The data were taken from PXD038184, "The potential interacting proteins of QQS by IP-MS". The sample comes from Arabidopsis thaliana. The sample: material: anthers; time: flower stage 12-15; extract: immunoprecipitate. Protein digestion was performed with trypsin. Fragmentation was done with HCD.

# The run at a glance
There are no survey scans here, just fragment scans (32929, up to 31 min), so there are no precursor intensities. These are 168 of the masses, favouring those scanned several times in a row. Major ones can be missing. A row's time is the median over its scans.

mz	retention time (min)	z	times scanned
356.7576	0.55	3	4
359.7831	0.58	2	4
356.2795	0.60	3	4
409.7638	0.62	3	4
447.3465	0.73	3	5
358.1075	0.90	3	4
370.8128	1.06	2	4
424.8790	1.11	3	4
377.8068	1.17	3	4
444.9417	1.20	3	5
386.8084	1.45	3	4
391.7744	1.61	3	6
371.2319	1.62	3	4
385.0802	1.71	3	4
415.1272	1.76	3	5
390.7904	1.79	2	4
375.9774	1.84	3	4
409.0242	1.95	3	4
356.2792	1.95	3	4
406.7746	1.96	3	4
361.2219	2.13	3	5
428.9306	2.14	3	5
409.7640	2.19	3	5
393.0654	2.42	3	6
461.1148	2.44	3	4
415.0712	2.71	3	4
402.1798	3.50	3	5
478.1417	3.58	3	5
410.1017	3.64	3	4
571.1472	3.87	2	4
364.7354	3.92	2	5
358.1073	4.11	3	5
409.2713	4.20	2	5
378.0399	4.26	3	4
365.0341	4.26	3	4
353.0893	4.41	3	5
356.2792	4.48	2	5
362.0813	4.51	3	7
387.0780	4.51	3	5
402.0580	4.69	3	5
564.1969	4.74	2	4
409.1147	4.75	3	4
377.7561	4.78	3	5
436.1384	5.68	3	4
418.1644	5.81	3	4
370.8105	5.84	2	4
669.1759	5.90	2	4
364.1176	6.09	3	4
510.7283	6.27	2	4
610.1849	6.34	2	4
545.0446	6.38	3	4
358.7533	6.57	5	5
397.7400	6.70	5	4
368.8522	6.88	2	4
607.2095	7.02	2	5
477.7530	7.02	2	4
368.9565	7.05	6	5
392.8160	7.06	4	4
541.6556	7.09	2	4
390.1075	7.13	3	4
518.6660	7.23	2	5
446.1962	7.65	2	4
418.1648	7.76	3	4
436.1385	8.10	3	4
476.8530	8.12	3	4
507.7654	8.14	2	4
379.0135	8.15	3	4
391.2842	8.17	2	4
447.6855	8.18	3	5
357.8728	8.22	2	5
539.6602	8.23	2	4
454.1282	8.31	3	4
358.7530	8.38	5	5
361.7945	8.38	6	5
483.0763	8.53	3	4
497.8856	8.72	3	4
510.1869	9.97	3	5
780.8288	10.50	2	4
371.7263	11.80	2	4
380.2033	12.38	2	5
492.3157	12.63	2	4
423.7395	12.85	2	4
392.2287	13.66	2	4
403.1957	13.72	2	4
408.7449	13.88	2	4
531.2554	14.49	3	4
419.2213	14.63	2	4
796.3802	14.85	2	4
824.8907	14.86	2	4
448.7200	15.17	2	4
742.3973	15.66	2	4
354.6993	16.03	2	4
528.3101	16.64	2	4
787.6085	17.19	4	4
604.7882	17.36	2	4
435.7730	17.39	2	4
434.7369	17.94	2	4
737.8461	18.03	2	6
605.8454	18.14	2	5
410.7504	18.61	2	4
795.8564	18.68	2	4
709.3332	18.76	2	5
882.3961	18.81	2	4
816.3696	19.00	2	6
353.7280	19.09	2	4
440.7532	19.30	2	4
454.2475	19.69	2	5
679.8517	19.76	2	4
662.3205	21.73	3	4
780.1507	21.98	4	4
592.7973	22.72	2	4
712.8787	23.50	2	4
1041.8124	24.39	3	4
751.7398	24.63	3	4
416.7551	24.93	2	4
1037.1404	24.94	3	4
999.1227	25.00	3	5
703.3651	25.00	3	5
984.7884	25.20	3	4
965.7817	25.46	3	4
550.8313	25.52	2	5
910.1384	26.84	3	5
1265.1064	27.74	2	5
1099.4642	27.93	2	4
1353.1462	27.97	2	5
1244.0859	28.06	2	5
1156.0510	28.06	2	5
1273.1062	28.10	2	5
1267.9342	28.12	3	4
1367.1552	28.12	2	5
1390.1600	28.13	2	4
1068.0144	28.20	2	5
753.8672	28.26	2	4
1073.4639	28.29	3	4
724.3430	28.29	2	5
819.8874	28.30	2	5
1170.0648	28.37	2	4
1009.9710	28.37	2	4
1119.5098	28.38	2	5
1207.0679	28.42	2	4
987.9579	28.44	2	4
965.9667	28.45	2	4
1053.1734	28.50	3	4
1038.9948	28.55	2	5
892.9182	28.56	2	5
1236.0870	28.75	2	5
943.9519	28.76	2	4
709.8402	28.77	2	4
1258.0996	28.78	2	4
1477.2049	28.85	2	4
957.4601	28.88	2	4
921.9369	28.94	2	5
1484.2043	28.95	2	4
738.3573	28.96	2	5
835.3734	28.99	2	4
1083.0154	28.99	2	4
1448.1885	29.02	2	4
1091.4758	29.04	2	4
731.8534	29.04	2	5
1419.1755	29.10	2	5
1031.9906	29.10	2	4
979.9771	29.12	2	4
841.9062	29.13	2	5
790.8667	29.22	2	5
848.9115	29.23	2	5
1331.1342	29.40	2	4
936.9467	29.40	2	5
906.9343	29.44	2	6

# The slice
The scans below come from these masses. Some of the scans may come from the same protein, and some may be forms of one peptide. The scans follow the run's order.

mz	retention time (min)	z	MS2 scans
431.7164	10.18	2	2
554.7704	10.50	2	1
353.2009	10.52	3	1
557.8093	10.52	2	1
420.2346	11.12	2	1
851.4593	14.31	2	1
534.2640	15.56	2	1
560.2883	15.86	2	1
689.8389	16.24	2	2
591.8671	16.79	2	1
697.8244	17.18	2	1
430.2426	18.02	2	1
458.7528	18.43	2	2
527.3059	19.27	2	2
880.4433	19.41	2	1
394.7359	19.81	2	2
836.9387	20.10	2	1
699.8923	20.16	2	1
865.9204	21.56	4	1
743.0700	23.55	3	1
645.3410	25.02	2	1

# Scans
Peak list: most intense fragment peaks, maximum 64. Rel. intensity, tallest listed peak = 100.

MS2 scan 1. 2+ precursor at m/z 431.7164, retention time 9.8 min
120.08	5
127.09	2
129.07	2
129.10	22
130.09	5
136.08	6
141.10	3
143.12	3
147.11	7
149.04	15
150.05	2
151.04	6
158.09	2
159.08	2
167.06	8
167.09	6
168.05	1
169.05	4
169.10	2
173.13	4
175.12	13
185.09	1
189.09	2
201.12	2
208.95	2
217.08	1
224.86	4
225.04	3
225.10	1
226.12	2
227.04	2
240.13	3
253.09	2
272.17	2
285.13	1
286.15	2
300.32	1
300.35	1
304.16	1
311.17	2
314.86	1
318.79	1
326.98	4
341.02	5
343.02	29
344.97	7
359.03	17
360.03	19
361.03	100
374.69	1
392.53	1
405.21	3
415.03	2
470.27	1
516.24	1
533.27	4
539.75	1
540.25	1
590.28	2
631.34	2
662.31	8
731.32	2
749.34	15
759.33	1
Potential peptides:
1. LSEQTER (highly likely, 90%)
Source protein: 14-3-3-like protein GF14 epsilon (GRF10, P48347)
Peak annotations:
120.08	5	none
127.09	2	none
129.07	2	none
129.10	22	none
130.09	5	none
136.08	6	none
141.10	3	none
143.12	3	none
147.11	7	none
149.04	15	none
150.05	2	none
151.04	6	none
158.09	2	y1-17
159.08	2	none
167.06	8	none
167.09	6	none
168.05	1	none
169.05	4	none
169.10	2	none
173.13	4	a2
175.12	13	y1
185.09	1	none
189.09	2	none
201.12	2	b2
208.95	2	none
217.08	1	none
224.86	4	none
225.04	3	none
225.10	1	none
226.12	2	none
227.04	2	none
240.13	3	none
253.09	2	none
272.17	2	none
285.13	1	none
286.15	2	y2-18
300.32	1	none
300.35	1	none
304.16	1	y2
311.17	2	none
314.86	1	none
318.79	1	none
326.98	4	none
341.02	5	none
343.02	29	none
344.97	7	none
359.03	17	none
360.03	19	none
361.03	100	none
374.69	1	none
392.53	1	none
405.21	3	y3
415.03	2	none
470.27	1	none
516.24	1	y4-17
533.27	4	y4
539.75	1	none
540.25	1	none
590.28	2	none
631.34	2	none
662.31	8	y5
731.32	2	y6-18
749.34	15	y6
759.33	1	none

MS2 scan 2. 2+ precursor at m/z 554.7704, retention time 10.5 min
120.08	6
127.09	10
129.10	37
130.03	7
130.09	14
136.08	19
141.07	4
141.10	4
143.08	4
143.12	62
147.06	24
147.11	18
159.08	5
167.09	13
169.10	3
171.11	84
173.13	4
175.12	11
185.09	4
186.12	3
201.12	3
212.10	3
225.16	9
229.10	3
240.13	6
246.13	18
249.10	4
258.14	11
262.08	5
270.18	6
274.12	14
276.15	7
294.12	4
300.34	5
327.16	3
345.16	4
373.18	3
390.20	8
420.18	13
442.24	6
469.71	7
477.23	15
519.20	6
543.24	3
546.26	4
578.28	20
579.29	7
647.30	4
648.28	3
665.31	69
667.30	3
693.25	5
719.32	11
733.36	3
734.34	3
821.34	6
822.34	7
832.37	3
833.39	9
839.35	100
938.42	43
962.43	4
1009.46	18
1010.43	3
Potential peptides:
1. VAVC(+71.04)STSNEK (highly likely, 90%)
Source protein: CBBY-like protein (CBBY, Q94K71)
Peak annotations:
120.08	6	none
127.09	10	none
129.10	37	y1-18
130.03	7	none
130.09	14	y1-17
136.08	19	none
141.07	4	none
141.10	4	none
143.08	4	none
143.12	62	a2
147.06	24	none
147.11	18	y1
159.08	5	none
167.09	13	none
169.10	3	none
171.11	84	b2
173.13	4	none
175.12	11	none
185.09	4	none
186.12	3	none
201.12	3	none
212.10	3	none
225.16	9	none
229.10	3	none
240.13	6	none
246.13	18	VC(+71.04)-28 internal
249.10	4	none
258.14	11	y2-18
262.08	5	C(+71.04)S internal
270.18	6	b3
274.12	14	VC(+71.04) internal
276.15	7	y2
294.12	4	none
300.34	5	none
327.16	3	none
345.16	4	AVC(+71.04) internal
373.18	3	none
390.20	8	y3
420.18	13	y7(2+)
442.24	6	none
469.71	7	y8(2+)
477.23	15	y4
519.20	6	none
543.24	3	none
546.26	4	precursor-17(2+)
578.28	20	y5
579.29	7	none
647.30	4	y6-18
648.28	3	y6-17
665.31	69	y6
667.30	3	none
693.25	5	none
719.32	11	none
733.36	3	none
734.34	3	none
821.34	6	y7-18
822.34	7	none
832.37	3	none
833.39	9	none
839.35	100	y7
938.42	43	y8
962.43	4	none
1009.46	18	y9
1010.43	3	none

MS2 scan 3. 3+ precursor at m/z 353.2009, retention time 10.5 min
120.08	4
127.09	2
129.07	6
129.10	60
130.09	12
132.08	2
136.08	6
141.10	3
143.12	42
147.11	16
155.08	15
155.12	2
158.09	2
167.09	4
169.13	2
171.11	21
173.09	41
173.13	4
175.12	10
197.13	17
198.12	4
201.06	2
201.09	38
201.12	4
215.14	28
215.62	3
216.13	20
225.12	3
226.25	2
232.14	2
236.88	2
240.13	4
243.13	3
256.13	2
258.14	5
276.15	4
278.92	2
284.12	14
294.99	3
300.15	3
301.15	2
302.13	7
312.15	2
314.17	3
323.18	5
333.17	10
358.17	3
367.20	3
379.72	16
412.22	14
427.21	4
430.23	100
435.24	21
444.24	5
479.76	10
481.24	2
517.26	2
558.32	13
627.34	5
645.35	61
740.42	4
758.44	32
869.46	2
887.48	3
Potential peptides:
1. VAEISKPGEK (almost certain, 99%)
Source protein: Succinate dehydrogenase [ubiquinone] flavoprotein subunit 1, mitochondrial (SDH1-1, O82663)
Peak annotations:
120.08	4	none
127.09	2	PG-28 internal
129.07	6	none
129.10	60	y1-18
130.09	12	y1-17
132.08	2	none
136.08	6	none
141.10	3	none
143.12	42	a2
147.11	16	y1
155.08	15	PG internal
155.12	2	none
158.09	2	none
167.09	4	y3(2+)
169.13	2	none
171.11	21	b2
173.09	41	AE-28 internal
173.13	4	IS-28 internal
175.12	10	none
197.13	17	none
198.12	4	SK-18 internal
201.06	2	none
201.09	38	AE internal
201.12	4	IS internal
215.14	28	EI-28 internal
215.62	3	y4(2+)
216.13	20	SK internal
225.12	3	EI-18 internal
226.25	2	none
232.14	2	none
236.88	2	none
240.13	4	none
243.13	3	EI internal
256.13	2	none
258.14	5	y2-18
276.15	4	y2
278.92	2	none
284.12	14	PGE internal
294.99	3	none
300.15	3	b3
301.15	2	none
302.13	7	none
312.15	2	none
314.17	3	AEI internal
323.18	5	y6(2+)
333.17	10	y3
358.17	3	none
367.20	3	none
379.72	16	y7(2+)
412.22	14	y4-18
427.21	4	none
430.23	100	y4
435.24	21	y8-18(2+)
444.24	5	y8(2+)
479.76	10	y9(2+)
481.24	2	none
517.26	2	none
558.32	13	y5
627.34	5	y6-18
645.35	61	y6
740.42	4	y7-18
758.44	32	y7
869.46	2	none
887.48	3	y8

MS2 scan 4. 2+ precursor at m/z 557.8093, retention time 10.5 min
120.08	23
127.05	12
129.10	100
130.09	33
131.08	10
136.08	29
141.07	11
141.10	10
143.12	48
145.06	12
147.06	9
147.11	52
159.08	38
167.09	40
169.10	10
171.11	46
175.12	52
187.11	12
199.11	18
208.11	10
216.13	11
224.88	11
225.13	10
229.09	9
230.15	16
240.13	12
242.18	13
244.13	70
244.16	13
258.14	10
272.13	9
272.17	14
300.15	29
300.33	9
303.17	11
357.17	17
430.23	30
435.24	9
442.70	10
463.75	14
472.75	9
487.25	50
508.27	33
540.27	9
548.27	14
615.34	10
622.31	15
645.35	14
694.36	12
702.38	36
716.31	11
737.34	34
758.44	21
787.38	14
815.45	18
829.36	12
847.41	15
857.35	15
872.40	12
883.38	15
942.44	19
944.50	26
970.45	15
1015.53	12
Relative to scan 3, the neutral mass is about 57.02 Da heavier. Shared peaks include scan 3's b2, b3 and y1. Moved by the same mass: scan 3's y4 to 487.25, y5 to 615.34, y6 to 702.38, y7 to 815.45, y8 to 944.50.
Potential peptides:
1. VAEISKPGE(+57.02)K (about even, 60%)
2. VAEISK(+57.02)PGEK (less likely, 5%)
Source protein: Succinate dehydrogenase [ubiquinone] flavoprotein subunit 1, mitochondrial (SDH1-1, O82663), if the peptide is right
Peak annotations, assuming the first:
120.08	23	none
127.05	12	none
129.10	100	y1-18
130.09	33	y1-17
131.08	10	none
136.08	29	none
141.07	11	none
141.10	10	none
143.12	48	a2
145.06	12	none
147.06	9	none
147.11	52	y1
159.08	38	none
167.09	40	none
169.10	10	none
171.11	46	b2
175.12	52	none
187.11	12	none
199.11	18	none
208.11	10	none
216.13	11	none
224.88	11	none
225.13	10	none
229.09	9	none
230.15	16	none
240.13	12	none
242.18	13	none
244.13	70	none
244.16	13	none
258.14	10	none
272.13	9	none
272.17	14	none
300.15	29	b3
300.33	9	none
303.17	11	none
357.17	17	none
430.23	30	none
435.24	9	none
442.70	10	none
463.75	14	y8-18(2+)
472.75	9	y8(2+)
487.25	50	y4
508.27	33	y9(2+)
540.27	9	none
548.27	14	none
615.34	10	y5
622.31	15	none
645.35	14	none
694.36	12	none
702.38	36	y6
716.31	11	none
737.34	34	none
758.44	21	none
787.38	14	none
815.45	18	y7
829.36	12	none
847.41	15	none
857.35	15	none
872.40	12	none
883.38	15	none
942.44	19	none
944.50	26	y8
970.45	15	none
1015.53	12	y9

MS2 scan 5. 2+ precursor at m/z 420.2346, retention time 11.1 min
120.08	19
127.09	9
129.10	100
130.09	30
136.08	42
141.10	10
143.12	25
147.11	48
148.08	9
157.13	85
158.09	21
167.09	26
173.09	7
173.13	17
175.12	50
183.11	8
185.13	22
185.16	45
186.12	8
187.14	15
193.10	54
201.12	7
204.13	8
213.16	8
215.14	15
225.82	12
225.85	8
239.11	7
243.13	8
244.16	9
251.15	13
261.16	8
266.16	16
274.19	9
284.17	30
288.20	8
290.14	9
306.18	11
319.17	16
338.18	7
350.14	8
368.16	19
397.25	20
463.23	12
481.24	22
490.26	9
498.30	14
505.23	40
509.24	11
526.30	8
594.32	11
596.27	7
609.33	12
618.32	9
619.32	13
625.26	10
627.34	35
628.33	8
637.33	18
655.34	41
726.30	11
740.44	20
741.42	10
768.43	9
Potential peptides:
1. ALEELHK (almost certain, 99%)
Source protein: N-terminal acetyltransferase A complex auxiliary subunit NAA15 (NAA15, Q8VZM1)
Peak annotations:
120.08	19	none
127.09	9	none
129.10	100	y1-18
130.09	30	y1-17
136.08	42	none
141.10	10	none
143.12	25	none
147.11	48	y1
148.08	9	none
157.13	85	a2
158.09	21	none
167.09	26	none
173.09	7	none
173.13	17	none
175.12	50	none
183.11	8	none
185.13	22	b2
185.16	45	none
186.12	8	none
187.14	15	none
193.10	54	none
201.12	7	none
204.13	8	none
213.16	8	none
215.14	15	none
225.82	12	none
225.85	8	none
239.11	7	none
243.13	8	none
244.16	9	none
251.15	13	none
261.16	8	none
266.16	16	y2-18
274.19	9	none
284.17	30	y2
288.20	8	none
290.14	9	none
306.18	11	none
319.17	16	y5-18(2+)
338.18	7	b6-18(2+)
350.14	8	none
368.16	19	none
397.25	20	y3
463.23	12	none
481.24	22	none
490.26	9	none
498.30	14	none
505.23	40	none
509.24	11	EELH internal
526.30	8	y4
594.32	11	none
596.27	7	none
609.33	12	none
618.32	9	none
619.32	13	none
625.26	10	none
627.34	35	none
628.33	8	none
637.33	18	y5-18
655.34	41	y5
726.30	11	none
740.44	20	none
741.42	10	none
768.43	9	y6

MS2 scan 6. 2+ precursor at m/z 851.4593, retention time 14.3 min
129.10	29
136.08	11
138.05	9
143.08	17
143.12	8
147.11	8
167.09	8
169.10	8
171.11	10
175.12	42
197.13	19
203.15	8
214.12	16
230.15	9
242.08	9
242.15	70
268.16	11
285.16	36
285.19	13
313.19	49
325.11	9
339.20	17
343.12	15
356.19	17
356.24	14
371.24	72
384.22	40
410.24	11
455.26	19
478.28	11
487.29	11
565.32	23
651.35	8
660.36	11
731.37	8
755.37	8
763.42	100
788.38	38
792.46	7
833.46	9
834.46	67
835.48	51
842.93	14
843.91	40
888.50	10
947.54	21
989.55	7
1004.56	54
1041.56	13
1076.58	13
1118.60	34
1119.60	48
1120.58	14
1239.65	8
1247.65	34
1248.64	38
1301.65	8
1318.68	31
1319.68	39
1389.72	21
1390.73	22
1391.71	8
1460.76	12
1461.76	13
Potential peptides:
1. AAVAAAENGLAPTH(+57.02)PVR (highly likely, 90%)
Source protein: 14-3-3-like protein GF14 epsilon (GRF10, P48347)
Peak annotations:
129.10	29	none
136.08	11	none
138.05	9	none
143.08	17	b2
143.12	8	AV-28 internal
147.11	8	none
167.09	8	none
169.10	8	AP internal
171.11	10	AV internal
175.12	42	y1
197.13	19	PV internal
203.15	8	none
214.12	16	AAA internal
230.15	9	none
242.08	9	none
242.15	70	b3
268.16	11	none
285.16	36	NGL internal
285.19	13	a4
313.19	49	b4
325.11	9	none
339.20	17	GLAP internal
343.12	15	none
356.19	17	none
356.24	14	none
371.24	72	y3
384.22	40	b5
410.24	11	none
455.26	19	b6
478.28	11	none
487.29	11	none
565.32	23	y4
651.35	8	none
660.36	11	none
731.37	8	none
755.37	8	b9
763.42	100	y6
788.38	38	none
792.46	7	none
833.46	9	none
834.46	67	y7
835.48	51	none
842.93	14	precursor-17(2+)
843.91	40	none
888.50	10	none
947.54	21	y8
989.55	7	none
1004.56	54	y9
1041.56	13	none
1076.58	13	none
1118.60	34	y10
1119.60	48	none
1120.58	14	none
1239.65	8	none
1247.65	34	y11
1248.64	38	y11 iso1
1301.65	8	y12-17
1318.68	31	y12
1319.68	39	y12 iso1
1389.72	21	y13
1390.73	22	y13 iso1
1391.71	8	none
1460.76	12	y14
1461.76	13	y14 iso1

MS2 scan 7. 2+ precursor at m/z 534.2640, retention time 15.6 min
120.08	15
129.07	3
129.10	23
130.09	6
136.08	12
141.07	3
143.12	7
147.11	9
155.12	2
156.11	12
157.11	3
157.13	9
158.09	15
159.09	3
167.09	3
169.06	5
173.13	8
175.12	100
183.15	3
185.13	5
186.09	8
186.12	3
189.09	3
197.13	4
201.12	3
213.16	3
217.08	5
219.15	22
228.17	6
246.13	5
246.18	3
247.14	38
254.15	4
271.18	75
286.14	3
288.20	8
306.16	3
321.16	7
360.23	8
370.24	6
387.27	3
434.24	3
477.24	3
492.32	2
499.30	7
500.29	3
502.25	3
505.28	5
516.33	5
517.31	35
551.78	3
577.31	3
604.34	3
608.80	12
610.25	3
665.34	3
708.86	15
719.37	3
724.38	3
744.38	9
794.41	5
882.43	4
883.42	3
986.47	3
Potential peptides:
1. GQYDVALC(+71.04)K (about even, 40%)
Source protein: N-terminal acetyltransferase A complex auxiliary subunit NAA15 (NAA15, Q8VZM1), if the peptide is right
Peak annotations:
120.08	15	none
129.07	3	none
129.10	23	y1-18
130.09	6	y1-17
136.08	12	Y immonium
141.07	3	none
143.12	7	none
147.11	9	y1
155.12	2	none
156.11	12	none
157.11	3	none
157.13	9	none
158.09	15	a2
159.09	3	none
167.09	3	none
169.06	5	b2-17
173.13	8	none
175.12	100	none
183.15	3	none
185.13	5	none
186.09	8	b2
186.12	3	none
189.09	3	none
197.13	4	none
201.12	3	none
213.16	3	none
217.08	5	none
219.15	22	none
228.17	6	none
246.13	5	none
246.18	3	none
247.14	38	none
254.15	4	none
271.18	75	none
286.14	3	none
288.20	8	none
306.16	3	none
321.16	7	y2
360.23	8	none
370.24	6	none
387.27	3	none
434.24	3	y3
477.24	3	none
492.32	2	none
499.30	7	none
500.29	3	none
502.25	3	none
505.28	5	y4
516.33	5	none
517.31	35	none
551.78	3	none
577.31	3	none
604.34	3	y5
608.80	12	none
610.25	3	none
665.34	3	none
708.86	15	none
719.37	3	y6
724.38	3	none
744.38	9	none
794.41	5	none
882.43	4	y7
883.42	3	none
986.47	3	none

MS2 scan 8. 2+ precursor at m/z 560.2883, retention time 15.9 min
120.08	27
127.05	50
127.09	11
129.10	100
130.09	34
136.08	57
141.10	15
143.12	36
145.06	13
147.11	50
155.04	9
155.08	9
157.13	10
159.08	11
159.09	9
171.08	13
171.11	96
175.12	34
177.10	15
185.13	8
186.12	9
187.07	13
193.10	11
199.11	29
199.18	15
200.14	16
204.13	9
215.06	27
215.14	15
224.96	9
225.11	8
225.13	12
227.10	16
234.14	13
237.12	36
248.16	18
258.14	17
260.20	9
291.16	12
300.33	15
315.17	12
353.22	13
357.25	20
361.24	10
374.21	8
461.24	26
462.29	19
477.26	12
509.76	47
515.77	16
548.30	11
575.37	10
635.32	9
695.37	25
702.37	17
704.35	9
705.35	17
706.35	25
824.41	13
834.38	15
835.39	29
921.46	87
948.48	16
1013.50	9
Potential peptides:
1. TPPEFASVGSK (almost certain, 99%)
Source protein: Glutathione S-transferase DHAR2 (DHAR2, Q9FRL8)
Peak annotations:
120.08	27	F immonium
127.05	50	none
127.09	11	none
129.10	100	y1-18
130.09	34	y1-17
136.08	57	none
141.10	15	none
143.12	36	none
145.06	13	none
147.11	50	y1
155.04	9	none
155.08	9	none
157.13	10	none
159.08	11	none
159.09	9	none
171.08	13	none
171.11	96	a2
175.12	34	none
177.10	15	none
185.13	8	none
186.12	9	none
187.07	13	none
193.10	11	none
199.11	29	b2
199.18	15	none
200.14	16	none
204.13	9	none
215.06	27	none
215.14	15	none
224.96	9	none
225.11	8	none
225.13	12	none
227.10	16	none
234.14	13	y2
237.12	36	none
248.16	18	none
258.14	17	ASV internal
260.20	9	none
291.16	12	y3
300.33	15	none
315.17	12	ASVG internal
353.22	13	none
357.25	20	none
361.24	10	none
374.21	8	none
461.24	26	y9(2+)
462.29	19	none
477.26	12	y5
509.76	47	y10(2+)
515.77	16	none
548.30	11	y6
575.37	10	none
635.32	9	none
695.37	25	y7
702.37	17	none
704.35	9	none
705.35	17	none
706.35	25	none
824.41	13	y8
834.38	15	none
835.39	29	none
921.46	87	y9
948.48	16	none
1013.50	9	none

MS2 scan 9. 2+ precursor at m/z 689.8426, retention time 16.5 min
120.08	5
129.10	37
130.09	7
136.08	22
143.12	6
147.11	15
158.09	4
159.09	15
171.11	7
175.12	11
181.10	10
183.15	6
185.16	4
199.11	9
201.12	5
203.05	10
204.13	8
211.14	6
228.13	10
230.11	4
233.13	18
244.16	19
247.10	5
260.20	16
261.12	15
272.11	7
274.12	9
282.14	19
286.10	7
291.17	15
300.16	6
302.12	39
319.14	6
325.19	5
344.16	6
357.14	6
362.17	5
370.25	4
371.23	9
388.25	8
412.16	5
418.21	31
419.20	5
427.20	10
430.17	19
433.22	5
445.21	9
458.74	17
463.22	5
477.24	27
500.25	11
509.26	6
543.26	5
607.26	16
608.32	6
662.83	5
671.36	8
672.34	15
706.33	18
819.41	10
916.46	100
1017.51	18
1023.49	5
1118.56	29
Potential peptides:
1. YPTTPIVC(+71.04)SGNR (more likely than not, 75%)
Source protein: Catalase-1 (CAT1, Q96528), if the peptide is right
Peak annotations:
120.08	5	none
129.10	37	none
130.09	7	none
136.08	22	Y immonium
143.12	6	none
147.11	15	none
158.09	4	y1-17
159.09	15	none
171.11	7	PT-28 internal
175.12	11	y1
181.10	10	PT-18 internal
183.15	6	PI-28 internal
185.16	4	none
199.11	9	PT internal
201.12	5	none
203.05	10	none
204.13	8	none
211.14	6	PI internal
228.13	10	none
230.11	4	none
233.13	18	a2
244.16	19	none
247.10	5	none
260.20	16	none
261.12	15	b2
272.11	7	none
274.12	9	VC(+71.04) internal
282.14	19	PTT-18 internal
286.10	7	none
291.17	15	none
300.16	6	PTT internal
302.12	39	none
319.14	6	none
325.19	5	none
344.16	6	b3-18
357.14	6	none
362.17	5	b3
370.25	4	none
371.23	9	none
388.25	8	none
412.16	5	none
418.21	31	none
419.20	5	none
427.20	10	none
430.17	19	none
433.22	5	none
445.21	9	b4-18
458.74	17	y8(2+)
463.22	5	b4
477.24	27	none
500.25	11	y9-18(2+)
509.26	6	y9(2+)
543.26	5	none
607.26	16	y5
608.32	6	none
662.83	5	none
671.36	8	none
672.34	15	none
706.33	18	y6
819.41	10	y7
916.46	100	y8
1017.51	18	y9
1023.49	5	none
1118.56	29	y10

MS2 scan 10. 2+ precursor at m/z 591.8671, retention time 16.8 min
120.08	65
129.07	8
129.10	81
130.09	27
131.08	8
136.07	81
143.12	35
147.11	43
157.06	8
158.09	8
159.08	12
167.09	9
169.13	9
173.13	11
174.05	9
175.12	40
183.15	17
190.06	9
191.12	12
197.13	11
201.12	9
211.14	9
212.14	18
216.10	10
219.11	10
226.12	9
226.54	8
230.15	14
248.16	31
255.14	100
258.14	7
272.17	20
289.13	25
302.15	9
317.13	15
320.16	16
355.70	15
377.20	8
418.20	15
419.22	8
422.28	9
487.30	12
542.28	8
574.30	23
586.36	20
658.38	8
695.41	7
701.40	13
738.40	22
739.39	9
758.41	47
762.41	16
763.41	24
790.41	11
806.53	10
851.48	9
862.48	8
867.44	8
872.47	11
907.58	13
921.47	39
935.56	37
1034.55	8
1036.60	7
Potential peptides:
1. AALLRPLAETK (highly likely, 90%)
Source protein: Small ribosomal subunit protein uS9m (RPS9M, Q8L6Z4)
Peak annotations:
120.08	65	none
129.07	8	none
129.10	81	y1-18
130.09	27	y1-17
131.08	8	none
136.07	81	none
143.12	35	none
147.11	43	y1
157.06	8	none
158.09	8	none
159.08	12	none
167.09	9	none
169.13	9	none
173.13	11	none
174.05	9	none
175.12	40	none
183.15	17	none
190.06	9	none
191.12	12	none
197.13	11	none
201.12	9	none
211.14	9	none
212.14	18	none
216.10	10	none
219.11	10	none
226.12	9	none
226.54	8	none
230.15	14	y2-18
248.16	31	y2
255.14	100	none
258.14	7	none
272.17	20	none
289.13	25	none
302.15	9	none
317.13	15	none
320.16	16	none
355.70	15	none
377.20	8	y3
418.20	15	none
419.22	8	none
422.28	9	none
487.30	12	none
542.28	8	none
574.30	23	none
586.36	20	none
658.38	8	y6
695.41	7	none
701.40	13	none
738.40	22	none
739.39	9	none
758.41	47	none
762.41	16	none
763.41	24	none
790.41	11	none
806.53	10	b8
851.48	9	none
862.48	8	none
867.44	8	none
872.47	11	none
907.58	13	none
921.47	39	none
935.56	37	b9
1034.55	8	none
1036.60	7	b10

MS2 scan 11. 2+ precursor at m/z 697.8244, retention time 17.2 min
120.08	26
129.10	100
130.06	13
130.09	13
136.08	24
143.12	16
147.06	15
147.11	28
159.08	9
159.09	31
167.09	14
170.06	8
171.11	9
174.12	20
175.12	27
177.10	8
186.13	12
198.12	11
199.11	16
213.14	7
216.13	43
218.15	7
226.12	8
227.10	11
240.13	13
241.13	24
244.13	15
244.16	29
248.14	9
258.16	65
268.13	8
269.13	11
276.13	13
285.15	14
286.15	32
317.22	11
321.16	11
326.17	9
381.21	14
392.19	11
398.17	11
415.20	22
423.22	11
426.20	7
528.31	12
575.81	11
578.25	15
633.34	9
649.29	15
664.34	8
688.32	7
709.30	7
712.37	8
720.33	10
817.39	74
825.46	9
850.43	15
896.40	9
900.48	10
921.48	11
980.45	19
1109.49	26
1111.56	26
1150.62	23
Potential peptides:
1. WVEYPAAGEAC(+71.04)K (more likely than not, 75%)
Source protein: Thiohydroximate-O-sulfate sulfur/sulfate-lyase (nitrile-forming) NSP5 (NSP5, Q93XW5), if the peptide is right
Peak annotations:
120.08	26	none
129.10	100	y1-18
130.06	13	none
130.09	13	y1-17
136.08	24	Y immonium
143.12	16	none
147.06	15	none
147.11	28	y1
159.08	9	none
159.09	31	W immonium
167.09	14	none
170.06	8	none
171.11	9	none
174.12	20	none
175.12	27	none
177.10	8	none
186.13	12	none
198.12	11	none
199.11	16	none
213.14	7	none
216.13	43	none
218.15	7	none
226.12	8	none
227.10	11	none
240.13	13	PAA internal
241.13	24	none
244.13	15	none
244.16	29	none
248.14	9	none
258.16	65	a2
268.13	8	none
269.13	11	none
276.13	13	none
285.15	14	none
286.15	32	b2
317.22	11	none
321.16	11	y2
326.17	9	none
381.21	14	none
392.19	11	y3
398.17	11	none
415.20	22	b3
423.22	11	none
426.20	7	PAAGE internal
528.31	12	none
575.81	11	none
578.25	15	b4
633.34	9	none
649.29	15	y6
664.34	8	none
688.32	7	none
709.30	7	none
712.37	8	none
720.33	10	y7
817.39	74	b7
825.46	9	none
850.43	15	none
896.40	9	none
900.48	10	none
921.48	11	none
980.45	19	y9
1109.49	26	y10
1111.56	26	none
1150.62	23	none

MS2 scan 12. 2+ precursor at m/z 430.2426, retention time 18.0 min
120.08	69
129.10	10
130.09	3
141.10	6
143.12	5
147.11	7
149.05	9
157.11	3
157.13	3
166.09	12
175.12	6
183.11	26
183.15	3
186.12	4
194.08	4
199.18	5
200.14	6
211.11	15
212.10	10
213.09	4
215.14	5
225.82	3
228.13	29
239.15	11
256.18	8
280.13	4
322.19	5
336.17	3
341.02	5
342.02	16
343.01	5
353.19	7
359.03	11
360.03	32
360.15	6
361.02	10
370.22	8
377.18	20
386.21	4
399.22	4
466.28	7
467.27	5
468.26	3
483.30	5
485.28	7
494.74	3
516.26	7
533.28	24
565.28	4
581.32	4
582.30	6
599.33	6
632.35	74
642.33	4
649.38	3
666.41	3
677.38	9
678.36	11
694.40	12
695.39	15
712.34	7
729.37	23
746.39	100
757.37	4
Potential peptides:
1. LNVRPNF (almost certain, 99%)
Source protein: Catalase-1 (CAT1, Q96528)
Peak annotations:
120.08	69	F immonium
129.10	10	none
130.09	3	none
141.10	6	none
143.12	5	none
147.11	7	none
149.05	9	none
157.11	3	none
157.13	3	none
166.09	12	y1
175.12	6	none
183.11	26	none
183.15	3	none
186.12	4	none
194.08	4	none
199.18	5	none
200.14	6	a2
211.11	15	b2-17
212.10	10	PN internal
213.09	4	none
215.14	5	none
225.82	3	none
228.13	29	b2
239.15	11	none
256.18	8	VR internal
280.13	4	y2
322.19	5	none
336.17	3	none
341.02	5	none
342.02	16	none
343.01	5	none
353.19	7	none
359.03	11	none
360.03	32	none
360.15	6	y3-17
361.02	10	none
370.22	8	NVR internal
377.18	20	y3
386.21	4	none
399.22	4	none
466.28	7	b4-17
467.27	5	NVRP internal
468.26	3	none
483.30	5	b4
485.28	7	none
494.74	3	none
516.26	7	y4-17
533.28	24	y4
565.28	4	none
581.32	4	none
582.30	6	none
599.33	6	none
632.35	74	y5
642.33	4	none
649.38	3	none
666.41	3	a6
677.38	9	b6-17
678.36	11	none
694.40	12	b6
695.39	15	none
712.34	7	none
729.37	23	y6-17
746.39	100	y6
757.37	4	none

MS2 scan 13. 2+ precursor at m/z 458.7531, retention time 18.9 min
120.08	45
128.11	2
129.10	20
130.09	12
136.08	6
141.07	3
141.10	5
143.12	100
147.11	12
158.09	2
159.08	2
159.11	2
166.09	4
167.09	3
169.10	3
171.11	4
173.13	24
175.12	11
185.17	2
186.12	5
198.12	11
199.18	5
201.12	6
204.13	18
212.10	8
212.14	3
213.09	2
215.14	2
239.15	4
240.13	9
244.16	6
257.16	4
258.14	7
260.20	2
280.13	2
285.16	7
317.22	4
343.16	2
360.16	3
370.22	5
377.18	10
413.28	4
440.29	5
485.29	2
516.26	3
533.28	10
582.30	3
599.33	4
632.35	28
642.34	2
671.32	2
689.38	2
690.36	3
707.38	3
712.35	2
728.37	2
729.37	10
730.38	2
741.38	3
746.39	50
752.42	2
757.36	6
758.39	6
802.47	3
Against scan 12, this peptide measures about 57.02 Da heavier. Recurring here: scan 12's y1, y2, y3, y4, y5 and y6. Shifted by that mass: scan 12's b2 to 285.16.
Potential peptides:
1. (+57.02)-LNVRPNF (highly likely, 90%)
Source protein: Catalase-1 (CAT1, Q96528)
Peak annotations:
120.08	45	F immonium
128.11	2	none
129.10	20	none
130.09	12	none
136.08	6	none
141.07	3	none
141.10	5	none
143.12	100	a1
147.11	12	none
158.09	2	none
159.08	2	none
159.11	2	none
166.09	4	y1
167.09	3	none
169.10	3	none
171.11	4	b1
173.13	24	none
175.12	11	none
185.17	2	none
186.12	5	none
198.12	11	none
199.18	5	none
201.12	6	none
204.13	18	none
212.10	8	PN internal
212.14	3	none
213.09	2	none
215.14	2	none
239.15	4	none
240.13	9	none
244.16	6	none
257.16	4	a2
258.14	7	none
260.20	2	none
280.13	2	y2
285.16	7	b2
317.22	4	none
343.16	2	none
360.16	3	y3-17
370.22	5	NVR internal
377.18	10	y3
413.28	4	none
440.29	5	none
485.29	2	none
516.26	3	y4-17
533.28	10	y4
582.30	3	none
599.33	4	none
632.35	28	y5
642.34	2	none
671.32	2	none
689.38	2	none
690.36	3	none
707.38	3	none
712.35	2	none
728.37	2	none
729.37	10	y6-17
730.38	2	none
741.38	3	none
746.39	50	y6
752.42	2	none
757.36	6	none
758.39	6	none
802.47	3	none

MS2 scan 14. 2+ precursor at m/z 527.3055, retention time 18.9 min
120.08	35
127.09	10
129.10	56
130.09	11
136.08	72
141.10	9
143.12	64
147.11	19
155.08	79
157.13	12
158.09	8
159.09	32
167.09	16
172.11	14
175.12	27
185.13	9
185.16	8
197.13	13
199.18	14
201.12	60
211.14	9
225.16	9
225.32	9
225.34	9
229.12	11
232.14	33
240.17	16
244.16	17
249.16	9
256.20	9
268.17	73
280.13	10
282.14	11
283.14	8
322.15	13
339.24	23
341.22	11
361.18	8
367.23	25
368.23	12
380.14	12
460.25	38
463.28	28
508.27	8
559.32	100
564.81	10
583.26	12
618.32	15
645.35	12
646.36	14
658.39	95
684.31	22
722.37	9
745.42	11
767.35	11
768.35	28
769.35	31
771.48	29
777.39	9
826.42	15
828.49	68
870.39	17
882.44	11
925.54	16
Potential peptides:
1. GAPGLVVVEGR (almost certain, 99%)
Source protein: Thiohydroximate-O-sulfate sulfur/sulfate-lyase (nitrile-forming) NSP5 (NSP5, Q93XW5)
Peak annotations:
120.08	35	none
127.09	10	none
129.10	56	none
130.09	11	none
136.08	72	none
141.10	9	none
143.12	64	none
147.11	19	none
155.08	79	none
157.13	12	none
158.09	8	y1-17
159.09	32	none
167.09	16	none
172.11	14	none
175.12	27	y1
185.13	9	none
185.16	8	none
197.13	13	none
199.18	14	none
201.12	60	none
211.14	9	none
225.16	9	none
225.32	9	none
225.34	9	none
229.12	11	none
232.14	33	y2
240.17	16	none
244.16	17	none
249.16	9	none
256.20	9	none
268.17	73	PGL internal
280.13	10	none
282.14	11	none
283.14	8	b4
322.15	13	none
339.24	23	none
341.22	11	none
361.18	8	y3
367.23	25	PGLV internal
368.23	12	none
380.14	12	none
460.25	38	y4
463.28	28	y9(2+)
508.27	8	none
559.32	100	y5
564.81	10	none
583.26	12	none
618.32	15	none
645.35	12	none
646.36	14	none
658.39	95	y6
684.31	22	none
722.37	9	none
745.42	11	none
767.35	11	none
768.35	28	none
769.35	31	none
771.48	29	y7
777.39	9	none
826.42	15	none
828.49	68	y8
870.39	17	none
882.44	11	none
925.54	16	none

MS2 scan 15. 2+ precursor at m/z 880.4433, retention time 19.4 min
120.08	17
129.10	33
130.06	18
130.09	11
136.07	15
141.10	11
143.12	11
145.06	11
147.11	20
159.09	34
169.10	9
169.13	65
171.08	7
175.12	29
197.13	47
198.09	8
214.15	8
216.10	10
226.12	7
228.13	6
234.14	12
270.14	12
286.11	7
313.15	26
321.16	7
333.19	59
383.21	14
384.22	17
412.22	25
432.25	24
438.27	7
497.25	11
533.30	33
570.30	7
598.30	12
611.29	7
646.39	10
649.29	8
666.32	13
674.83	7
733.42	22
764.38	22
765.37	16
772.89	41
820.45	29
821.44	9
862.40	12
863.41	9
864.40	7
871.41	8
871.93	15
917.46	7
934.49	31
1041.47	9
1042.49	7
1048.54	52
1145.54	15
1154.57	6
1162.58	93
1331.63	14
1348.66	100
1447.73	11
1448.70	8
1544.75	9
Potential peptides:
1. SGAPVWNNNSSLTVGTR (almost certain, 99%)
Source protein: Catalase-1 (CAT1, Q96528)
Peak annotations:
120.08	17	none
129.10	33	none
130.06	18	none
130.09	11	none
136.07	15	none
141.10	11	AP-28 internal
143.12	11	none
145.06	11	b2
147.11	20	none
159.09	34	W immonium
169.10	9	AP internal
169.13	65	PV-28 internal
171.08	7	none
175.12	29	y1
197.13	47	PV internal
198.09	8	b3-18
214.15	8	none
216.10	10	b3
226.12	7	GAP internal
228.13	6	none
234.14	12	none
270.14	12	none
286.11	7	none
313.15	26	b4
321.16	7	none
333.19	59	y3
383.21	14	PVW internal
384.22	17	a5
412.22	25	b5
432.25	24	y4
438.27	7	none
497.25	11	PVWN internal
533.30	33	y5
570.30	7	none
598.30	12	b6
611.29	7	PVWNN internal
646.39	10	y6
649.29	8	none
666.32	13	y12-17(2+)
674.83	7	y12(2+)
733.42	22	y7
764.38	22	y14-17(2+)
765.37	16	none
772.89	41	y14(2+)
820.45	29	y8
821.44	9	none
862.40	12	none
863.41	9	none
864.40	7	none
871.41	8	none
871.93	15	precursor-17(2+)
917.46	7	y9-17
934.49	31	y9
1041.47	9	none
1042.49	7	none
1048.54	52	y10
1145.54	15	y11-17
1154.57	6	none
1162.58	93	y11
1331.63	14	y12-17
1348.66	100	y12
1447.73	11	y13
1448.70	8	none
1544.75	9	none

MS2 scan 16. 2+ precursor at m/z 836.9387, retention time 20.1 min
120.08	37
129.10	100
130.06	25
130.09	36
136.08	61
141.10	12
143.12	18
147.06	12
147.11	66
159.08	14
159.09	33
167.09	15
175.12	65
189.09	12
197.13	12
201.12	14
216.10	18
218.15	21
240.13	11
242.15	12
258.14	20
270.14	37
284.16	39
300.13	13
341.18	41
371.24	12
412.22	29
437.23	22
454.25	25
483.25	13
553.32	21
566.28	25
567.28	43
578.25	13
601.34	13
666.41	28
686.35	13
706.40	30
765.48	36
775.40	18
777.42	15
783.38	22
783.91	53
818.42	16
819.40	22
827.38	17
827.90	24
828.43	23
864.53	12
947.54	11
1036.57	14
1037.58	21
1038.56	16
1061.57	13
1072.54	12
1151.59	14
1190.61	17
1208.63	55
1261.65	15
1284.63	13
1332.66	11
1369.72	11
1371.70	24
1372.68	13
Potential peptides:
1. (+27.99)-AAVAAAENGLAPTHPVR (highly likely, 85%)
Source protein: 14-3-3-like protein GF14 epsilon (GRF10, P48347)
Peak annotations:
120.08	37	none
129.10	100	none
130.06	25	none
130.09	36	none
136.08	61	none
141.10	12	none
143.12	18	none
147.06	12	none
147.11	66	none
159.08	14	none
159.09	33	none
167.09	15	none
175.12	65	y1
189.09	12	none
197.13	12	none
201.12	14	none
216.10	18	none
218.15	21	none
240.13	11	none
242.15	12	a3
258.14	20	none
270.14	37	b3
284.16	39	none
300.13	13	none
341.18	41	b4
371.24	12	y3
412.22	29	b5
437.23	22	none
454.25	25	none
483.25	13	b6
553.32	21	none
566.28	25	none
567.28	43	none
578.25	13	none
601.34	13	none
666.41	28	none
686.35	13	none
706.40	30	y6
765.48	36	none
775.40	18	none
777.42	15	y7
783.38	22	none
783.91	53	none
818.42	16	none
819.40	22	none
827.38	17	none
827.90	24	none
828.43	23	precursor-17(2+)
864.53	12	none
947.54	11	y9
1036.57	14	none
1037.58	21	none
1038.56	16	none
1061.57	13	y10
1072.54	12	none
1151.59	14	none
1190.61	17	y11
1208.63	55	none
1261.65	15	y12
1284.63	13	b14-18
1332.66	11	none
1369.72	11	none
1371.70	24	none
1372.68	13	none

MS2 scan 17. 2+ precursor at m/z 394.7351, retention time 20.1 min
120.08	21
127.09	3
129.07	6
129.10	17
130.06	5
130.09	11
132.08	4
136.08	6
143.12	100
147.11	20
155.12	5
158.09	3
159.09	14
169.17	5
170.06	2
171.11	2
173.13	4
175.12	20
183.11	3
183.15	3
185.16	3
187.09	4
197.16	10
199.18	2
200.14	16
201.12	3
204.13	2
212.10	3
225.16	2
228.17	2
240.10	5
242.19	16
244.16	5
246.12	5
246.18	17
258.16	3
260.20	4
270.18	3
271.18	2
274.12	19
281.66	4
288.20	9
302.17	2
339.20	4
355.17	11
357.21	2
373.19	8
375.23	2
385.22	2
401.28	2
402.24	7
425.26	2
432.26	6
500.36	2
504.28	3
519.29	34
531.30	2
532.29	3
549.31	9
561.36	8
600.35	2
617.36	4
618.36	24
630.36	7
Potential peptides:
1. GLVSSGIR (highly likely, 95%)
Source protein: Isoform 2 of DEAD-box ATP-dependent RNA helicase 30 (RH30, Q8W4R3-2)
Peak annotations:
120.08	21	none
127.09	3	none
129.07	6	none
129.10	17	none
130.06	5	none
130.09	11	none
132.08	4	none
136.08	6	none
143.12	100	a2
147.11	20	none
155.12	5	none
158.09	3	y1-17
159.09	14	none
169.17	5	none
170.06	2	none
171.11	2	b2
173.13	4	none
175.12	20	y1
183.11	3	none
183.15	3	none
185.16	3	none
187.09	4	none
197.16	10	none
199.18	2	none
200.14	16	none
201.12	3	none
204.13	2	none
212.10	3	none
225.16	2	none
228.17	2	none
240.10	5	none
242.19	16	a3
244.16	5	none
246.12	5	none
246.18	17	none
258.16	3	none
260.20	4	none
270.18	3	b3
271.18	2	y2-17
274.12	19	none
281.66	4	none
288.20	9	y2
302.17	2	none
339.20	4	b4-18
355.17	11	none
357.21	2	b4
373.19	8	none
375.23	2	none
385.22	2	none
401.28	2	none
402.24	7	none
425.26	2	none
432.26	6	y4
500.36	2	none
504.28	3	none
519.29	34	y5
531.30	2	none
532.29	3	none
549.31	9	none
561.36	8	none
600.35	2	y6-18
617.36	4	none
618.36	24	y6
630.36	7	none

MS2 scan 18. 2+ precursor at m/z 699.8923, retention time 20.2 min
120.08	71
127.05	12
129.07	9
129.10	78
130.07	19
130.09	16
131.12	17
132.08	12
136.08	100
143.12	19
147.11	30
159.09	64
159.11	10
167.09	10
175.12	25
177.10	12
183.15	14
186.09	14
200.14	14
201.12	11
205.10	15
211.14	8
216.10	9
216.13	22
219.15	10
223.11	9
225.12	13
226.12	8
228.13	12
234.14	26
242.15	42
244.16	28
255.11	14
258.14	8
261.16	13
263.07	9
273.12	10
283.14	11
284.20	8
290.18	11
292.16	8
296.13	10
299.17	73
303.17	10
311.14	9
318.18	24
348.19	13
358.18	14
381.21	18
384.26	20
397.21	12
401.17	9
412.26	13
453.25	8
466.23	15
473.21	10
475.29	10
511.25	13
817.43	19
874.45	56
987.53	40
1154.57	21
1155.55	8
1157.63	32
Potential peptides:
1. IQGIIGPC(+71.04)ASLQK (more likely than not, 70%)
Source protein: hypothetical protein (AT9943_LOCUS409, A0A7G2DNP8), if the peptide is right
Peak annotations:
120.08	71	none
127.05	12	none
129.07	9	none
129.10	78	y1-18
130.07	19	none
130.09	16	y1-17
131.12	17	none
132.08	12	none
136.08	100	none
143.12	19	none
147.11	30	y1
159.09	64	none
159.11	10	none
167.09	10	none
175.12	25	none
177.10	12	none
183.15	14	none
186.09	14	none
200.14	14	none
201.12	11	none
205.10	15	none
211.14	8	none
216.10	9	none
216.13	22	none
219.15	10	none
223.11	9	none
225.12	13	b2-17
226.12	8	none
228.13	12	none
234.14	26	none
242.15	42	b2
244.16	28	none
255.11	14	none
258.14	8	y2-17
261.16	13	none
263.07	9	none
273.12	10	none
283.14	11	none
284.20	8	GII internal
290.18	11	none
292.16	8	none
296.13	10	none
299.17	73	b3
303.17	10	none
311.14	9	none
318.18	24	none
348.19	13	none
358.18	14	none
381.21	18	none
384.26	20	a4
397.21	12	none
401.17	9	none
412.26	13	b4
453.25	8	none
466.23	15	none
473.21	10	none
475.29	10	y4
511.25	13	none
817.43	19	y7
874.45	56	y8
987.53	40	y9
1154.57	21	none
1155.55	8	none
1157.63	32	y11

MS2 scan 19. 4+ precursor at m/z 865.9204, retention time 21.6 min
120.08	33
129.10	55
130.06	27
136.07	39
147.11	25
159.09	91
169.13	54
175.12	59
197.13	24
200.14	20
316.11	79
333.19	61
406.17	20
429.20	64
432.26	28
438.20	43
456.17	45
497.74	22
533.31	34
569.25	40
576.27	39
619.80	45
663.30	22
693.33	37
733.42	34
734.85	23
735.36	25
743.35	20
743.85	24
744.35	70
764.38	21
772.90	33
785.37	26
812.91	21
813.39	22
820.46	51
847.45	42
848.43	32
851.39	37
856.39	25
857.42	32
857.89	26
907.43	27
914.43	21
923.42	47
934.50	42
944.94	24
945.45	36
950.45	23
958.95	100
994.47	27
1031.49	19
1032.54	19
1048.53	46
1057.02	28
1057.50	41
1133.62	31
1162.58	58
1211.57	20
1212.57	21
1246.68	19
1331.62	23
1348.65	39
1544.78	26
Potential peptides:
1. VRPSSAH(+57.02)DSPFFTTNSGAPVWNNNSSLTVGTR (about even, 45%)
2. VRPSSAHD(+57.02)SPFFTTNSGAPVWNNNSSLTVGTR (less likely, 20%)
Source protein: Catalase-1 (CAT1, Q96528), if the peptide is right
Peak annotations, assuming the first:
120.08	33	b2-17(2+)
129.10	55	none
130.06	27	none
136.07	39	none
147.11	25	none
159.09	91	W immonium
169.13	54	PV-28 internal
175.12	59	y1
197.13	24	PV internal
200.14	20	none
316.11	79	none
333.19	61	y3
406.17	20	none
429.20	64	none
432.26	28	y4
438.20	43	none
456.17	45	none
497.74	22	b9(2+)
533.31	34	y5
569.25	40	none
576.27	39	none
619.80	45	b11(2+)
663.30	22	none
693.33	37	b12(2+)
733.42	34	y7
734.85	23	b13-18(2+)
735.36	25	b13-17(2+)
743.35	20	none
743.85	24	b13(2+)
744.35	70	none
764.38	21	y14-17(2+)
772.90	33	y14(2+)
785.37	26	b14-18(2+)
812.91	21	none
813.39	22	none
820.46	51	y8
847.45	42	none
848.43	32	none
851.39	37	b15(2+)
856.39	25	none
857.42	32	none
857.89	26	none
907.43	27	b8
914.43	21	b17-18(2+)
923.42	47	b17(2+)
934.50	42	y9
944.94	24	none
945.45	36	none
950.45	23	b18-17(2+)
958.95	100	b18(2+)
994.47	27	b9
1031.49	19	y10-17
1032.54	19	none
1048.53	46	y10
1057.02	28	b20(2+)
1057.50	41	none
1133.62	31	none
1162.58	58	y11
1211.57	20	none
1212.57	21	none
1246.68	19	none
1331.62	23	y12-17
1348.65	39	y12
1544.78	26	y14

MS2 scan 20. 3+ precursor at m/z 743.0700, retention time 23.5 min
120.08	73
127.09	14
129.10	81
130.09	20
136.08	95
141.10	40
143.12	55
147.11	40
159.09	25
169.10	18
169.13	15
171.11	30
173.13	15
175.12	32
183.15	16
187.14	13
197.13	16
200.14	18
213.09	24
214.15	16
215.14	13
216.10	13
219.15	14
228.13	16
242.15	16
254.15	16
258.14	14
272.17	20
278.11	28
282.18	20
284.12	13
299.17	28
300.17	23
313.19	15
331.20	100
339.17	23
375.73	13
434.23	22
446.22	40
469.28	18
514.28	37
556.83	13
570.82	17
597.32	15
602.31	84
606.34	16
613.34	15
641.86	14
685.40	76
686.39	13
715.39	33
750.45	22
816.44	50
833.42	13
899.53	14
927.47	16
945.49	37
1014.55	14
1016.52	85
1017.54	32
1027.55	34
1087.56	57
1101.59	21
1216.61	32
Potential peptides:
1. KKPDPAIYNLAAETLGVDPSK (almost certain, 99%)
Source protein: CBBY-like protein (CBBY, Q94K71)
Peak annotations:
120.08	73	none
127.09	14	none
129.10	81	b2(2+)
130.09	20	y1-17
136.08	95	Y immonium
141.10	40	PA-28 internal
143.12	55	LG-28 internal
147.11	40	y1
159.09	25	none
169.10	18	PA internal
169.13	15	none
171.11	30	LG internal
173.13	15	none
175.12	32	none
183.15	16	none
187.14	13	TL-28 internal
197.13	16	TL-18 internal
200.14	18	NL-28 internal
213.09	24	PD internal
214.15	16	none
215.14	13	TL internal
216.10	13	none
219.15	14	none
228.13	16	NL internal
242.15	16	none
254.15	16	none
258.14	14	none
272.17	20	none
278.11	28	YN internal
282.18	20	PAI internal
284.12	13	DPA internal
299.17	28	NLA internal
300.17	23	none
313.19	15	y3-18
331.20	100	y3
339.17	23	none
375.73	13	b7(2+)
434.23	22	none
446.22	40	y4
469.28	18	b4
514.28	37	b9(2+)
556.83	13	none
570.82	17	b10(2+)
597.32	15	none
602.31	84	y6
606.34	16	b11(2+)
613.34	15	none
641.86	14	b12(2+)
685.40	76	none
686.39	13	none
715.39	33	y7
750.45	22	b7
816.44	50	y8
833.42	13	none
899.53	14	none
927.47	16	y9-18
945.49	37	y9
1014.55	14	none
1016.52	85	y10
1017.54	32	none
1027.55	34	b9
1087.56	57	y11
1101.59	21	none
1216.61	32	none

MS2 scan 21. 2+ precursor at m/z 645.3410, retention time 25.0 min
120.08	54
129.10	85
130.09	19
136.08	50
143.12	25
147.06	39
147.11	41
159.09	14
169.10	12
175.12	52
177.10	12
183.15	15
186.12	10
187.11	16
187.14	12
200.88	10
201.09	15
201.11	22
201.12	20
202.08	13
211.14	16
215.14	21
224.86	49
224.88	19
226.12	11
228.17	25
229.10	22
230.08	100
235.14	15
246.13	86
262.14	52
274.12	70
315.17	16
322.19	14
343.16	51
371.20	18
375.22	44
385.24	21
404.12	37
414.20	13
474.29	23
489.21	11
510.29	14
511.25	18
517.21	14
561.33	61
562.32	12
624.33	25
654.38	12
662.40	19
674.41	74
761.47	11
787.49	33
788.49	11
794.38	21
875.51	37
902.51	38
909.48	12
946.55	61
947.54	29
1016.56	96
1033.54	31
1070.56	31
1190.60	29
Potential peptides:
1. VC(+71.04)NDILSVIDK (highly likely, 90%)
Source protein: 14-3-3-like protein GF14 epsilon (GRF10, P48347)
Peak annotations:
120.08	54	none
129.10	85	y1-18
130.09	19	y1-17
136.08	50	none
143.12	25	none
147.06	39	none
147.11	41	y1
159.09	14	none
169.10	12	none
175.12	52	none
177.10	12	none
183.15	15	none
186.12	10	none
187.11	16	none
187.14	12	none
200.88	10	none
201.09	15	none
201.11	22	none
201.12	20	none
202.08	13	none
211.14	16	none
215.14	21	none
224.86	49	none
224.88	19	none
226.12	11	none
228.17	25	none
229.10	22	none
230.08	100	none
235.14	15	none
246.13	86	a2
262.14	52	y2
274.12	70	b2
315.17	16	none
322.19	14	none
343.16	51	NDI internal
371.20	18	none
375.22	44	y3
385.24	21	y7-18(2+)
404.12	37	C(+71.04)ND internal
414.20	13	none
474.29	23	y4
489.21	11	none
510.29	14	none
511.25	18	none
517.21	14	C(+71.04)NDI internal
561.33	61	y5
562.32	12	none
624.33	25	none
654.38	12	none
662.40	19	none
674.41	74	y6
761.47	11	none
787.49	33	y7
788.49	11	none
794.38	21	none
875.51	37	none
902.51	38	y8
909.48	12	none
946.55	61	none
947.54	29	none
1016.56	96	y9
1033.54	31	none
1070.56	31	none
1190.60	29	y10

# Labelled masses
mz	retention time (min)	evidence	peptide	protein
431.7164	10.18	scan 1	LSEQTER	GRF10
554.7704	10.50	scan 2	VAVC(+71.04)STSNEK	CBBY
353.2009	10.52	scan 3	VAEISKPGEK	SDH1-1
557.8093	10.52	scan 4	VAEISKPGE(+57.02)K (uncertain)	SDH1-1, if the peptide is right
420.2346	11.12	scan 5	ALEELHK	NAA15
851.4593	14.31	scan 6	AAVAAAENGLAPTH(+57.02)PVR	GRF10
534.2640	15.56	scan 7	GQYDVALC(+71.04)K (only a guess)	NAA15, if the peptide is right
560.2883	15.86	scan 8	TPPEFASVGSK	DHAR2
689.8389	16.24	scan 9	YPTTPIVC(+71.04)SGNR (uncertain)	CAT1, if the peptide is right
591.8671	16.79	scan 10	AALLRPLAETK	RPS9M
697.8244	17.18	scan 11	WVEYPAAGEAC(+71.04)K (uncertain)	NSP5, if the peptide is right
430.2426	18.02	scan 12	LNVRPNF	CAT1
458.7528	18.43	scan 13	(+57.02)-LNVRPNF	CAT1
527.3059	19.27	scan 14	GAPGLVVVEGR	NSP5
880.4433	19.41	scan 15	SGAPVWNNNSSLTVGTR	CAT1
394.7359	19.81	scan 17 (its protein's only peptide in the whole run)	GLVSSGIR	RH30 (rests on one peptide)
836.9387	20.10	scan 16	(+27.99)-AAVAAAENGLAPTHPVR	GRF10
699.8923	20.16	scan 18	IQGIIGPC(+71.04)ASLQK (uncertain)	hypothetical protein (A0A7G2DNP8), if the peptide is right
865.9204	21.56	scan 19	VRPSSAH(+57.02)DSPFFTTNSGAPVWNNNSSLTVGTR (only a guess)	CAT1, if the peptide is right
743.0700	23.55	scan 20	KKPDPAIYNLAAETLGVDPSK	CBBY
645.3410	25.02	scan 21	VC(+71.04)NDILSVIDK	GRF10

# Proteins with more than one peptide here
- Scans 1, 6, 16 and 21: 3 peptides of 14-3-3-like protein GF14 epsilon (GRF10, P48347). These scans cover residues 14-20, 97-107 and 155-171 of its 254 residues.
- Scans 2 and 20: 2 peptides of CBBY-like protein (CBBY, Q94K71). These scans cover residues 194-203 and 232-252 of its 319 residues.
- Scans 12, 13 and 15: 2 peptides of Catalase-1 (CAT1, Q96528). These scans cover residues 21-37 and 486-492 of its 492 residues. Scans 9 and 19 may belong here too.